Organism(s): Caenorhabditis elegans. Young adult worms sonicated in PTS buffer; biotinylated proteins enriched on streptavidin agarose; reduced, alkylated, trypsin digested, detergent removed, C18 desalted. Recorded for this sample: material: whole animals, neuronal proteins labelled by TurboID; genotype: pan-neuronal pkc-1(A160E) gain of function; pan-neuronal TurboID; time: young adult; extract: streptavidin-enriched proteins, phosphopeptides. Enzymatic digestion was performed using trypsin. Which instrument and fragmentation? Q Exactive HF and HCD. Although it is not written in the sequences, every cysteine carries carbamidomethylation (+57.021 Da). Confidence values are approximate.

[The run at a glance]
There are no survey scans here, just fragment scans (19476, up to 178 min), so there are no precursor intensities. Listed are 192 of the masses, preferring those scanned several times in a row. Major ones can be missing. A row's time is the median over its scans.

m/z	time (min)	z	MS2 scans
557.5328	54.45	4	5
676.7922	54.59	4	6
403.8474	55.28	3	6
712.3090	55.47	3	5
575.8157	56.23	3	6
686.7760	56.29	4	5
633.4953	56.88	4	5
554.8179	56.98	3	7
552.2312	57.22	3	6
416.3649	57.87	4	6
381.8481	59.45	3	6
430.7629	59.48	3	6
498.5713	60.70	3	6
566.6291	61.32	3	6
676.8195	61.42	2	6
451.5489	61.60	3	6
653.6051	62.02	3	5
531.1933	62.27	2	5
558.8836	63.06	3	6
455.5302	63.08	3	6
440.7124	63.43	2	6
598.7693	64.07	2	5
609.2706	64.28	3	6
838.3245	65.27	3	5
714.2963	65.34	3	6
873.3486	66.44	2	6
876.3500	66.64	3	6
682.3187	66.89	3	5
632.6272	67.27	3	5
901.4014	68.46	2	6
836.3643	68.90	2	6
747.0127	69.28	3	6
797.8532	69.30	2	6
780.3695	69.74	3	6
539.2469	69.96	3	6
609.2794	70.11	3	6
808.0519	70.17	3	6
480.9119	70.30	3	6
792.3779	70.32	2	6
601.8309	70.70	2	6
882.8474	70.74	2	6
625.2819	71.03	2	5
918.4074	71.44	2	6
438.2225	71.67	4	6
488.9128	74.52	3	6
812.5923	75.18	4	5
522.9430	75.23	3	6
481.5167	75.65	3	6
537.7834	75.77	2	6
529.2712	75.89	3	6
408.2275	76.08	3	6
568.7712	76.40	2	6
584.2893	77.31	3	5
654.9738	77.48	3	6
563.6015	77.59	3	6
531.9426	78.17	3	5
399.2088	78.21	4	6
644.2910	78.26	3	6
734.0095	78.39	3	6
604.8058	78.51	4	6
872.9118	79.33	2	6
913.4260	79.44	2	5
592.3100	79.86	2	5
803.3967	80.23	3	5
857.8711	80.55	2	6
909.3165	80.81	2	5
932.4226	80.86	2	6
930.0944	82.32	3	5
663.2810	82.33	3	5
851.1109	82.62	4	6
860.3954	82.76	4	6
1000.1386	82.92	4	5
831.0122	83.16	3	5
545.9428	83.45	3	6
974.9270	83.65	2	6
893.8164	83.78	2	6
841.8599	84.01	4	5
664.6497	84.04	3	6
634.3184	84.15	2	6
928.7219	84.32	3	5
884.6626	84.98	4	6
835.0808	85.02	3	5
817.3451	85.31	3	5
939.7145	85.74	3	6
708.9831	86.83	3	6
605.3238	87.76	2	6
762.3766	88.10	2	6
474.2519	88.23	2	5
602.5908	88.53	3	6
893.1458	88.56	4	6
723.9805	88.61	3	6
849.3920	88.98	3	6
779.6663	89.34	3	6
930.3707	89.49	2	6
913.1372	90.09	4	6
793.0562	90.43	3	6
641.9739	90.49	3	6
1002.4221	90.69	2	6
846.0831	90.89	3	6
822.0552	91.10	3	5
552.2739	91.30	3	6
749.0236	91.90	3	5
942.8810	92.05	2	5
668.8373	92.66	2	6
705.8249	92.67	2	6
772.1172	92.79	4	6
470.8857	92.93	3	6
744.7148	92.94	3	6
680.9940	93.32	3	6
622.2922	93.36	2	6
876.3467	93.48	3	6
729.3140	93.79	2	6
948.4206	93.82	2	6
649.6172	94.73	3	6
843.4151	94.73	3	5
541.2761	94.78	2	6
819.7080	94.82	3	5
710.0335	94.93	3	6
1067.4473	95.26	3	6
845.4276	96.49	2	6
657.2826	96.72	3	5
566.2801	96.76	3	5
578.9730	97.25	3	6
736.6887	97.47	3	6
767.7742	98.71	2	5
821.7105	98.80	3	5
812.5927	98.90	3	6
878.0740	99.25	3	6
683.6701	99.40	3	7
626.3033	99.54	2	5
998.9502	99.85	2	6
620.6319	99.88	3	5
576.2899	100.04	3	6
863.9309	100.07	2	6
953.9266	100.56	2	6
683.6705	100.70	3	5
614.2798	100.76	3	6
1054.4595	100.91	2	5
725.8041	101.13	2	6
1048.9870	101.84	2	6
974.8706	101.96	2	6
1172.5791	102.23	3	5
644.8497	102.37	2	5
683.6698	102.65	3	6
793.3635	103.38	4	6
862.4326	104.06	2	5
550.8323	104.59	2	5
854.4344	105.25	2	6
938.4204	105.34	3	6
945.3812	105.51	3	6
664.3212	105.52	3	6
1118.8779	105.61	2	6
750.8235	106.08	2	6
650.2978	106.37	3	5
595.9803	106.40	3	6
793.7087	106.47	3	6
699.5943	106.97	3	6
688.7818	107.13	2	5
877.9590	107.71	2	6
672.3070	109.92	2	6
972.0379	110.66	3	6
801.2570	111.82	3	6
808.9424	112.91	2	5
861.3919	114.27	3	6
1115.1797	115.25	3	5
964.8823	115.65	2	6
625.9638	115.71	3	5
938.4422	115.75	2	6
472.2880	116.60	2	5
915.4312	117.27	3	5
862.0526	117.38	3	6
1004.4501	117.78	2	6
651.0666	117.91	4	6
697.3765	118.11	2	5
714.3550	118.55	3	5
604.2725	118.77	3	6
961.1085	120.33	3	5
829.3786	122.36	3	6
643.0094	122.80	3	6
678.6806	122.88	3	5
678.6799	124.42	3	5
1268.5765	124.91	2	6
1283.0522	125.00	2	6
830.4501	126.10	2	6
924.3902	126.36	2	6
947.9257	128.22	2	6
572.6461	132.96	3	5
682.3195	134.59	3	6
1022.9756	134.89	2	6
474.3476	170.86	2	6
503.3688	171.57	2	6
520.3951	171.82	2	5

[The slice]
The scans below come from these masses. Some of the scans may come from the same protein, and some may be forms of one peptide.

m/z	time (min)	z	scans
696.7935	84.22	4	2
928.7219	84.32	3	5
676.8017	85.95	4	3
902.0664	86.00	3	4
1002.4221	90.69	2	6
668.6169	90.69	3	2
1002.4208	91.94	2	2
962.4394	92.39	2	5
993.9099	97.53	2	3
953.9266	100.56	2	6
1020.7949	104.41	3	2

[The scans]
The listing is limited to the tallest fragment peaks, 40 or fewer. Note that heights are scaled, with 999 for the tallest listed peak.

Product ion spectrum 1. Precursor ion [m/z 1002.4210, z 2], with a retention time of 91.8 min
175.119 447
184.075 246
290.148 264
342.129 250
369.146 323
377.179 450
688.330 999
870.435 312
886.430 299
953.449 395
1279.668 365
Labelled peaks:
- y1 +R, 175.12
- y2 +D, 290.15
- y3 +S, 377.18
- y6 +PVD, 688.33
- y8-H3PO4, 870.44
- y12-H3PO4, 1279.67
- b3-NH3, 342.13
- prec-H3PO4^2, 953.45
Proposed sequence: QETST[Phospho]PQAILS[Phospho]PVDSDR 60%; or QETS[Phospho]TPQAILS[Phospho]PVDSDR 25%
From: AO13 ankyrin (unc-44, Q17343)

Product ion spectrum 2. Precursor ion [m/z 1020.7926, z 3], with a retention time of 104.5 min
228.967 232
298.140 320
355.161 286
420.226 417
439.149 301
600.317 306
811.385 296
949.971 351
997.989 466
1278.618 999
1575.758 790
Labelled peaks:
- y7, 811.39
- y11, 1278.62
- y14 +PAE, 1575.76
- y18^2, 997.99
- int(AEP), 298.14
- int(PEQ), 355.16
- int(PPPQ), 420.23
Proposed sequence: EEDTIAEPT[Phospho]PPPQPAEPEQLAEYEATK 30%; or EEDT[Phospho]IAEPTPPPQPAEPEQLAEYEATK 30%
From: AO13 ankyrin (unc-44, Q17343), if the peptide is right

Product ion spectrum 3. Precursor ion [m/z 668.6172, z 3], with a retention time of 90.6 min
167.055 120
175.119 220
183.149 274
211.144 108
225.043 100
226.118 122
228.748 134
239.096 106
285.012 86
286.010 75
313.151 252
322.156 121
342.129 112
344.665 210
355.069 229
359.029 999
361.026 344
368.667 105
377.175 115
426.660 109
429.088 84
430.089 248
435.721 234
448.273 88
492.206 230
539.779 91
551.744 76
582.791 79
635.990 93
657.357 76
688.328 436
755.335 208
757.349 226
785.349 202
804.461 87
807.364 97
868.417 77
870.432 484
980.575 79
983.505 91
Labelled peaks:
- y1 +R, 175.12
- y3 +SD, 377.18
- y4 +D, 492.21
- y6 +PV, 688.33
- y6^2, 344.67
- y7-H3PO4, 757.35
- y8-H3PO4, 870.43
- y8-H3PO4^2, 435.72
- b3-NH3, 342.13
Proposed sequence: QETST[Phospho]PQAILS[Phospho]PVDSDR 60%; or QETS[Phospho]TPQAILS[Phospho]PVDSDR 25%
From: AO13 ankyrin (unc-44, Q17343)

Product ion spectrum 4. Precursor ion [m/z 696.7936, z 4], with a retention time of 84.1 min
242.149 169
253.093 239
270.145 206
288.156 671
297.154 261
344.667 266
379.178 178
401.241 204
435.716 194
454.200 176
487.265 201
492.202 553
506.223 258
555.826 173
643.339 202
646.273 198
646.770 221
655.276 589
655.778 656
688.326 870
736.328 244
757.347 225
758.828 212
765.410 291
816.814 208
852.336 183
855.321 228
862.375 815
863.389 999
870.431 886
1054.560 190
Labelled peaks:
- y4, 492.20
- y6 +PV, 688.33
- y6^2, 344.67
- y7 +S[Phospho], 855.32
- b2 +DH, 253.09
- b13^2, 816.81
- b14^2 +A, 852.34
- y7-H3PO4, 757.35
- y7-H3PO4^2, 379.18
- y8-H3PO4, 870.43
- y8-H3PO4^2, 435.72
- y10-H3PO4, 1054.56
- b11-H3PO4^2, 655.28
- int(PQA), 297.15
- b11-H3PO4^2 13C, 655.78
Proposed sequence: DHDQERQETST[Phospho]PQAILS[Phospho]PVDSDR 55%; or DHDQERQETS[Phospho]TPQAILS[Phospho]PVDSDR 20%; or DHDQERQET[Phospho]STPQAILS[Phospho]PVDSDR 15%
From: AO13 ankyrin (unc-44, Q17343)

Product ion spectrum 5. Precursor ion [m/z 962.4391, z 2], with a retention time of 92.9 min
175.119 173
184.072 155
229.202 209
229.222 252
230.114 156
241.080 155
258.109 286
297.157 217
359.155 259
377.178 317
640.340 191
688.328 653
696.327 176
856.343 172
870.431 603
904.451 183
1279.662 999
Labelled peaks:
- y1 +R, 175.12
- y3 +SD, 377.18
- y6 +PVD, 688.33
- b2 +QE, 258.11
- b3 +T, 359.16
- y8-H3PO4, 870.43
- y12-H3PO4, 1279.66
- y12-H3PO4^2, 640.34
- b2-NH3, 241.08
- a2, 230.11
- int(PQA), 297.16
Proposed sequence: QETSTPQAILS[Phospho]PVDSDR 90%
From: AO13 ankyrin (unc-44, Q17343)

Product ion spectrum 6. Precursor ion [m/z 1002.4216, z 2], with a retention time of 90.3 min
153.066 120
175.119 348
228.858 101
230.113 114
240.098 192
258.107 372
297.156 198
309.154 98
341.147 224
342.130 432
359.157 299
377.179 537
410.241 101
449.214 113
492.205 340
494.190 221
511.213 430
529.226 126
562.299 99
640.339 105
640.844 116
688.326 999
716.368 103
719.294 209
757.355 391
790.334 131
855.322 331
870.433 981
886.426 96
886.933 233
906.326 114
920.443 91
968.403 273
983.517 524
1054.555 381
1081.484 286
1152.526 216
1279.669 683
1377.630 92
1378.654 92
Relative to scan 5, the neutral mass is about 79.96 Da heavier. Shared peaks include that scan's b2, b3, y1, y3 and y6.
Labelled peaks:
- y1 +R, 175.12
- y3 +SD, 377.18
- y4 +D, 492.21
- y6 +PV, 688.33
- y7 +S[Phospho], 855.32
- y8 +L, 968.40
- y9 +I, 1081.48
- y10 +A, 1152.53
- y12 +PQ, 1377.63
- b2 +QE, 258.11
- b3 +T, 359.16
- y7-H3PO4, 757.36
- y8-H3PO4, 870.43
- y9-H3PO4, 983.52
- y10-H3PO4, 1054.56
- y12-H3PO4, 1279.67
- y12-H3PO4^2, 640.34
- b2-H2O, 240.10
- b3-H2O, 341.15
- b3-NH3, 342.13
- b5-H3PO4, 529.23
- b8-NH3, 906.33
- a2, 230.11
- int(PQA), 297.16
- int(PQAI), 410.24
- y12-H3PO4^2 13C, 640.84
Proposed sequence: QETST[Phospho]PQAILS[Phospho]PVDSDR 65%; or QETS[Phospho]TPQAILS[Phospho]PVDSDR 35%
From: AO13 ankyrin (unc-44, Q17343)

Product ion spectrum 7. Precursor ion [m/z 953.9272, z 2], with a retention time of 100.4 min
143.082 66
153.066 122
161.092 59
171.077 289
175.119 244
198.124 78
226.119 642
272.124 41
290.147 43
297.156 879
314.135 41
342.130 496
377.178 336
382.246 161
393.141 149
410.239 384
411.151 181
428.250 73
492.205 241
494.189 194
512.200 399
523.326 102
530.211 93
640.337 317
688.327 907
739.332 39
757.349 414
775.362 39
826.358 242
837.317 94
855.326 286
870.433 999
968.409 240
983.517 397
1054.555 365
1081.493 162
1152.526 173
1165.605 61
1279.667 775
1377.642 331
Relative to scan 5, the neutral mass is about 17.02 Da lighter. Shared peaks include scan 5's y1, y3 and y6. Shifted by that mass: scan 5's b3 to 342.13.
Labelled peaks:
- y1 +R, 175.12
- y2 +D, 290.15
- y3 +S, 377.18
- y4 +D, 492.21
- y6 +PV, 688.33
- y7 +S[Phospho], 855.33
- y8 +L, 968.41
- y9 +I, 1081.49
- y10 +A, 1152.53
- y12 +PQ, 1377.64
- b3 +[Gln->pyro-Glu]-QET, 342.13
- b5 +ST, 530.21
- b8 +PQA, 826.36
- y7-H3PO4, 757.35
- y7-H2O, 837.32
- y8-H3PO4, 870.43
- y9-H3PO4, 983.52
- y10-H3PO4, 1054.56
- y12-H3PO4, 1279.67
- y12-H3PO4^2, 640.34
- b4-H2O, 411.15
- b5-H2O, 512.20
- a3, 314.14
- int(PQ-CO), 198.12
- int(PQ), 226.12
- int(PQA), 297.16
- int(PQAI), 410.24
- int(PQAIL), 523.33
Proposed sequence: [Gln->pyro-Glu]-QETSTPQAILS[Phospho]PVDSDR 99%
From: AO13 ankyrin (unc-44, Q17343)

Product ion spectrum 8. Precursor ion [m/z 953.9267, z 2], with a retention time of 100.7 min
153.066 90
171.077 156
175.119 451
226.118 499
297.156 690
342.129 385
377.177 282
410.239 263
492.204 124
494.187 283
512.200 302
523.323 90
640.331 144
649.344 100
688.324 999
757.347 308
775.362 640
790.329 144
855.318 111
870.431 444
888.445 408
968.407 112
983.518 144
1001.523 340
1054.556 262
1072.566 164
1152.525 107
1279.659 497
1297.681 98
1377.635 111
Same precursor as scan 7 and at about the same time. Shared peaks include scan 7's y1, y3, y4, y6, y7, y8, y10 and y12.
Labelled peaks:
- y1 +R, 175.12
- y3 +SD, 377.18
- y4 +D, 492.20
- y6 +PV, 688.32
- y7 +S[Phospho], 855.32
- y8 +L, 968.41
- y10 +AI, 1152.53
- y12 +PQ, 1377.64
- b3 +[Gln->pyro-Glu]-QET, 342.13
- y7-H3PO4, 757.35
- y8-H3PO4, 870.43
- y9-H3PO4, 983.52
- y10-H3PO4, 1054.56
- y12-H3PO4, 1279.66
- y12-H3PO4^2, 640.33
- b5-H2O, 512.20
- int(PQ), 226.12
- int(PQA), 297.16
- int(PQAI), 410.24
- int(PQAIL), 523.32
Proposed sequence: [Gln->pyro-Glu]-QETSTPQAILS[Phospho]PVDSDR 99%
From: AO13 ankyrin (unc-44, Q17343)

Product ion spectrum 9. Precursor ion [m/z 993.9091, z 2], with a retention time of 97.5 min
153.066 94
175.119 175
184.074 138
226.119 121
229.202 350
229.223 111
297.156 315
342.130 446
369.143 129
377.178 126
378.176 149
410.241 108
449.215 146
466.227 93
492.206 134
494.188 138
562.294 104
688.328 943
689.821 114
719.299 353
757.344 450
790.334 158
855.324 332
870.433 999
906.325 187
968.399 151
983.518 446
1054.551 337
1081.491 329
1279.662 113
Against scan 7, this peptide measures about 79.96 Da heavier. The peaks in common include that scan's b3, y1, y3, y4, y6, y7 and y9. Shifted by that mass: that scan's b8 to 906.33.
Labelled peaks:
- y1 +R, 175.12
- y3 +SD, 377.18
- y4 +D, 492.21
- y6 +PV, 688.33
- y7 +S[Phospho], 855.32
- y9 +IL, 1081.49
- b3 +[Gln->pyro-Glu]-QET, 342.13
- b8, 906.33
- y7-H3PO4, 757.34
- y8-H3PO4, 870.43
- y9-H3PO4, 983.52
- y10-H3PO4, 1054.55
- y12-H3PO4, 1279.66
- int(PQ), 226.12
- int(PQA), 297.16
- int(PQAI), 410.24
Proposed sequence: [Gln->pyro-Glu]-QETST[Phospho]PQAILS[Phospho]PVDSDR 70%; or [Gln->pyro-Glu]-QETS[Phospho]TPQAILS[Phospho]PVDSDR 25%
From: AO13 ankyrin (unc-44, Q17343)

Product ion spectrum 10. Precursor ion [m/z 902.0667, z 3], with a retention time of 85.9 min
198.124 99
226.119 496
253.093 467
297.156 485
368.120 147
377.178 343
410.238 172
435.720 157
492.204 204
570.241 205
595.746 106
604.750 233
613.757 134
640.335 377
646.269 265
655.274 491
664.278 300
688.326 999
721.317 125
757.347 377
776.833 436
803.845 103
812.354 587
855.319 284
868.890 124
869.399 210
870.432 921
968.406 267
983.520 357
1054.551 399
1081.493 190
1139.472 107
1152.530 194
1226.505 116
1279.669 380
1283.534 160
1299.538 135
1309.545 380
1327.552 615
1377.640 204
Relative to scan 5, this peptide measures about 780.31 Da heavier. Recurring here: that scan's y3 and y6. Moved by the same mass: that scan's b3 to 1139.47 (b9 here).
Labelled peaks:
- y3 +SDR, 377.18
- y4 +D, 492.20
- y6 +PV, 688.33
- y7 +S[Phospho], 855.32
- y8 +L, 968.41
- y9 +I, 1081.49
- y10 +A, 1152.53
- y12 +PQ, 1377.64
- b2 +DH, 253.09
- b3 +D, 368.12
- b9, 1139.47
- b9^2, 570.24
- b10 +S, 1226.51
- b10^2, 613.76
- b11 +T, 1327.55
- b11^2, 664.28
- b13^2 +PQ, 776.83
- b14^2 +A, 812.35
- b15^2 +I, 868.89
- y7-H3PO4, 757.35
- y8-H3PO4, 870.43
- y8-H3PO4^2, 435.72
- y9-H3PO4, 983.52
- y10-H3PO4, 1054.55
- y12-H3PO4, 1279.67
- y12-H3PO4^2, 640.34
- b10-H2O^2, 604.75
- b11-H2O, 1309.55
- b11-H2O^2, 655.27
- b14-NH3^2, 803.85
- prec-H3PO4^3, 869.40
- int(PQ-CO), 198.12
- int(PQ), 226.12
- int(PQA), 297.16
- int(PQAI), 410.24
Proposed sequence: DHDQERQETSTPQAILS[Phospho]PVDSDR 99%
From: AO13 ankyrin (unc-44, Q17343)

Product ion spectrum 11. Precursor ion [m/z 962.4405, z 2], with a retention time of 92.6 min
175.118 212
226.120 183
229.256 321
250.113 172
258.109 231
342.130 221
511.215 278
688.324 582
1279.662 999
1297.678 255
Same precursor as scan 5 and at about the same time. The peaks in common include scan 5's b2, y1 and y6.
Labelled peaks:
- y1 +R, 175.12
- y6, 688.32
- b2 +QE, 258.11
- y12-H3PO4, 1279.66
- b3-NH3, 342.13
- int(PQ), 226.12
Proposed sequence: QETSTPQAILS[Phospho]PVDSDR 85%
From: AO13 ankyrin (unc-44, Q17343)

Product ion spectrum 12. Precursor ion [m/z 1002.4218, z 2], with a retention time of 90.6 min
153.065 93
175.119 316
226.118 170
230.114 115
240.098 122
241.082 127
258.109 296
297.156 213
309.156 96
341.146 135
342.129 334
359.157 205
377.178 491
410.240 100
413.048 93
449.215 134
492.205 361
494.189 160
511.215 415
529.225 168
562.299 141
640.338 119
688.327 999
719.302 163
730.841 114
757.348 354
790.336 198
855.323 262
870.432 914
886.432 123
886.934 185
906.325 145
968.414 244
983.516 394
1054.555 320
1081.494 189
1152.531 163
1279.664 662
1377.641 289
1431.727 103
Relative to scan 11, this peptide measures about 79.96 Da heavier. The peaks in common include that scan's b2, y1 and y6.
Labelled peaks:
- y1 +R, 175.12
- y3 +SD, 377.18
- y4 +D, 492.21
- y6 +PV, 688.33
- y7 +S[Phospho], 855.32
- y8 +L, 968.41
- y9 +I, 1081.49
- y10 +A, 1152.53
- y12 +PQ, 1377.64
- b2 +QE, 258.11
- b3 +T, 359.16
- y7-H3PO4, 757.35
- y8-H3PO4, 870.43
- y9-H3PO4, 983.52
- y10-H3PO4, 1054.56
- y12-H3PO4, 1279.66
- y12-H3PO4^2, 640.34
- y13-H3PO4^2, 730.84
- b2-H2O, 240.10
- b2-NH3, 241.08
- b3-H2O, 341.15
- b3-NH3, 342.13
- b5-H3PO4, 529.23
- b8-NH3, 906.33
- a2, 230.11
- int(PQ), 226.12
- int(PQA), 297.16
- int(PQAI), 410.24
Proposed sequence: QETST[Phospho]PQAILS[Phospho]PVDSDR 95%
From: AO13 ankyrin (unc-44, Q17343)

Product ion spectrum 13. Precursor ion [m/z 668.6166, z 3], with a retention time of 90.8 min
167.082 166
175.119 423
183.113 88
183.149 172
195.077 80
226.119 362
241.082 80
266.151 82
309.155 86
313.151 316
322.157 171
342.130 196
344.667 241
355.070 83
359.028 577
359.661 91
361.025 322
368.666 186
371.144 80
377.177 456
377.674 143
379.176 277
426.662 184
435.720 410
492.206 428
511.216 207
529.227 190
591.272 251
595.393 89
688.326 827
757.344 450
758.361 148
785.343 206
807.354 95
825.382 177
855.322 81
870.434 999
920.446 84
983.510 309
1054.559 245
Same neutral mass as scan 12, at another charge and at about the same time. Shared peaks include scan 12's y1, y3, y4, y6 and y7.
Labelled peaks:
- y1 +R, 175.12
- y3 +SD, 377.18
- y4 +D, 492.21
- y5 +V, 591.27
- y6 +P, 688.33
- y6^2, 344.67
- y7 +S[Phospho], 855.32
- y7-H3PO4, 757.34
- y7-H3PO4^2, 379.18
- y8-H3PO4, 870.43
- y8-H3PO4^2, 435.72
- y9-H3PO4, 983.51
- y10-H3PO4, 1054.56
- b2-NH3, 241.08
- b3-NH3, 342.13
- b5-H3PO4, 529.23
- int(PQ), 226.12
Proposed sequence: QETST[Phospho]PQAILS[Phospho]PVDSDR 60%; or QETS[Phospho]TPQAILS[Phospho]PVDSDR 35%
From: AO13 ankyrin (unc-44, Q17343)

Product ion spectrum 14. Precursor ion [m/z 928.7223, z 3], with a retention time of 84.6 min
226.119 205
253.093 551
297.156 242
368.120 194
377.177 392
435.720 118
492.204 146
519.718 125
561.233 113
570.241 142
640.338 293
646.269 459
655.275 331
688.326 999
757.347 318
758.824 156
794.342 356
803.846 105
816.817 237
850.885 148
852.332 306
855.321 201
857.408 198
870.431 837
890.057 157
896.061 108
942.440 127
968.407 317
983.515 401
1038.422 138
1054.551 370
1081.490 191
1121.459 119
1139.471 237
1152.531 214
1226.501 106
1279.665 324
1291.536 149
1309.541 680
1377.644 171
Against scan 10, this peptide measures about 79.97 Da heavier. Shared peaks include scan 10's y3, y4, y6, y7, y8, y9, y10 and y12. Shifted by that mass, divided by the ion's charge: scan 10's b13^2 to 816.82, b14^2 to 852.33.
Labelled peaks:
- y3 +SDR, 377.18
- y4 +D, 492.20
- y6 +PV, 688.33
- y7 +S[Phospho], 855.32
- y8 +L, 968.41
- y9 +I, 1081.49
- y10 +A, 1152.53
- y12 +PQ, 1377.64
- b2 +DH, 253.09
- b3 +D, 368.12
- b8, 1038.42
- b8^2, 519.72
- b9 +T, 1139.47
- b9^2, 570.24
- b10 +S, 1226.50
- b13^2 +T[Phospho]PQ, 816.82
- b14^2 +A, 852.33
- y7-H3PO4, 757.35
- y8-H3PO4, 870.43
- y8-H3PO4^2, 435.72
- y9-H3PO4, 983.52
- y10-H3PO4, 1054.55
- y12-H3PO4, 1279.67
- y12-H3PO4^2, 640.34
- b9-H2O, 1121.46
- b9-H2O^2, 561.23
- b11-H3PO4, 1309.54
- b11-H3PO4^2, 655.28
- prec-H3PO4^3, 896.06
- int(PQ), 226.12
- int(PQA), 297.16
Proposed sequence: DHDQERQETST[Phospho]PQAILS[Phospho]PVDSDR 95%
From: AO13 ankyrin (unc-44, Q17343)

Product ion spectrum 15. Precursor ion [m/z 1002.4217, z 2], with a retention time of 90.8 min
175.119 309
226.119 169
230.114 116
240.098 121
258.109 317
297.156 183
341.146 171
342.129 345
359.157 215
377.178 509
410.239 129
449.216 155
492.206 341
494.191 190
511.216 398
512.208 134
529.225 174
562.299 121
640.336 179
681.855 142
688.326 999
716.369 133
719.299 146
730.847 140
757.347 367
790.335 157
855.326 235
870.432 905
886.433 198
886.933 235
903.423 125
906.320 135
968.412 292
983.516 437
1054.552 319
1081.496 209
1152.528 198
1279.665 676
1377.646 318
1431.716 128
The same precursor as scan 12 and at about the same time. Recurring here: scan 12's y3, y4, y6, y7, y8, y9, y10 and y12.
Labelled peaks:
- y1 +R, 175.12
- y3 +SD, 377.18
- y4 +D, 492.21
- y6 +PV, 688.33
- y7 +S[Phospho], 855.33
- y8 +L, 968.41
- y9 +I, 1081.50
- y10 +A, 1152.53
- y12 +PQ, 1377.65
- b2 +QE, 258.11
- b3 +T, 359.16
- y7-H3PO4, 757.35
- y8-H3PO4, 870.43
- y9-H3PO4, 983.52
- y10-H3PO4, 1054.55
- y12-H3PO4, 1279.67
- y12-H3PO4^2, 640.34
- y13-H3PO4^2, 730.85
- b2-H2O, 240.10
- b3-H2O, 341.15
- b3-NH3, 342.13
- b5-H3PO4, 529.23
- b8-NH3, 906.32
- a2, 230.11
- int(PQ), 226.12
- int(PQA), 297.16
- int(PQAI), 410.24
Proposed sequence: QETST[Phospho]PQAILS[Phospho]PVDSDR 90%; or QETS[Phospho]TPQAILS[Phospho]PVDSDR 10%
From: AO13 ankyrin (unc-44, Q17343)

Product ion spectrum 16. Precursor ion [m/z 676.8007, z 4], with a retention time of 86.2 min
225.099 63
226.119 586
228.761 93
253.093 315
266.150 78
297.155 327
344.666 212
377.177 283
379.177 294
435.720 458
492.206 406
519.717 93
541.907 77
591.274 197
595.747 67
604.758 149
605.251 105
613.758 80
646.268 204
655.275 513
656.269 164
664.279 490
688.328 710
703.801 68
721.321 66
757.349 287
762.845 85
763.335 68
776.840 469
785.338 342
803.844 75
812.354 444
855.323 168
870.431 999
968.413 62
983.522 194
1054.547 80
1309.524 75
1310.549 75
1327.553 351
The same neutral mass as scan 10, at another charge and at about the same time. Recurring here: scan 10's b11^2, b13^2, b14^2, y3, y4, y6, y7 and y8.
Labelled peaks:
- y3 +SDR, 377.18
- y4 +D, 492.21
- y5 +V, 591.27
- y6 +P, 688.33
- y6^2, 344.67
- y7 +S[Phospho], 855.32
- y8 +L, 968.41
- b2 +DH, 253.09
- b8^2, 519.72
- b10^2 +TS, 613.76
- b11 +T, 1327.55
- b11^2, 664.28
- b13^2 +PQ, 776.84
- b14^2 +A, 812.35
- b14^3, 541.91
- y7-H3PO4, 757.35
- y7-H3PO4^2, 379.18
- y8-H3PO4, 870.43
- y8-H3PO4^2, 435.72
- y9-H3PO4, 983.52
- y10-H3PO4, 1054.55
- b11-H2O^2, 655.28
- b12-H2O^2, 703.80
- b14-NH3^2, 803.84
- a2, 225.10
- int(PQ), 226.12
- int(PQA), 297.16
Proposed sequence: DHDQERQETSTPQAILS[Phospho]PVDSDR 99%
From: AO13 ankyrin (unc-44, Q17343)

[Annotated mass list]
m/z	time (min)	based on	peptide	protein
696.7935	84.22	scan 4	DHDQERQETST[Phospho]PQAILS[Phospho]PVDSDR (site uncertain)	unc-44
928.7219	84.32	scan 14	DHDQERQETST[Phospho]PQAILS[Phospho]PVDSDR	unc-44
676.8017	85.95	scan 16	DHDQERQETSTPQAILS[Phospho]PVDSDR	unc-44
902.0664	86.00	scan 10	DHDQERQETSTPQAILS[Phospho]PVDSDR	unc-44
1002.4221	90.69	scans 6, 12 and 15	QETST[Phospho]PQAILS[Phospho]PVDSDR	unc-44
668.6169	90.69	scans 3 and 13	QETST[Phospho]PQAILS[Phospho]PVDSDR (site uncertain)	unc-44
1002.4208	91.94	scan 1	QETST[Phospho]PQAILS[Phospho]PVDSDR (site uncertain)	unc-44
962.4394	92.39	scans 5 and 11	QETSTPQAILS[Phospho]PVDSDR	unc-44
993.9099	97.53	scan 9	[Gln->pyro-Glu]-QETST[Phospho]PQAILS[Phospho]PVDSDR (site uncertain)	unc-44
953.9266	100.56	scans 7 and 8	[Gln->pyro-Glu]-QETSTPQAILS[Phospho]PVDSDR	unc-44
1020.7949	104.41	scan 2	EEDTIAEPT[Phospho]PPPQPAEPEQLAEYEATK (only a guess)	unc-44, if the peptide is right

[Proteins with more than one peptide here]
- Scans 1, 3, 4, 5, 6, 7, 8, 9, 10, 11, 12, 13, 14, 15 and 16: 2 peptides of AO13 ankyrin (unc-44, Q17343). These scans cover residues 6336-6358 of its 6994 residues. Scan 2 may belong here too.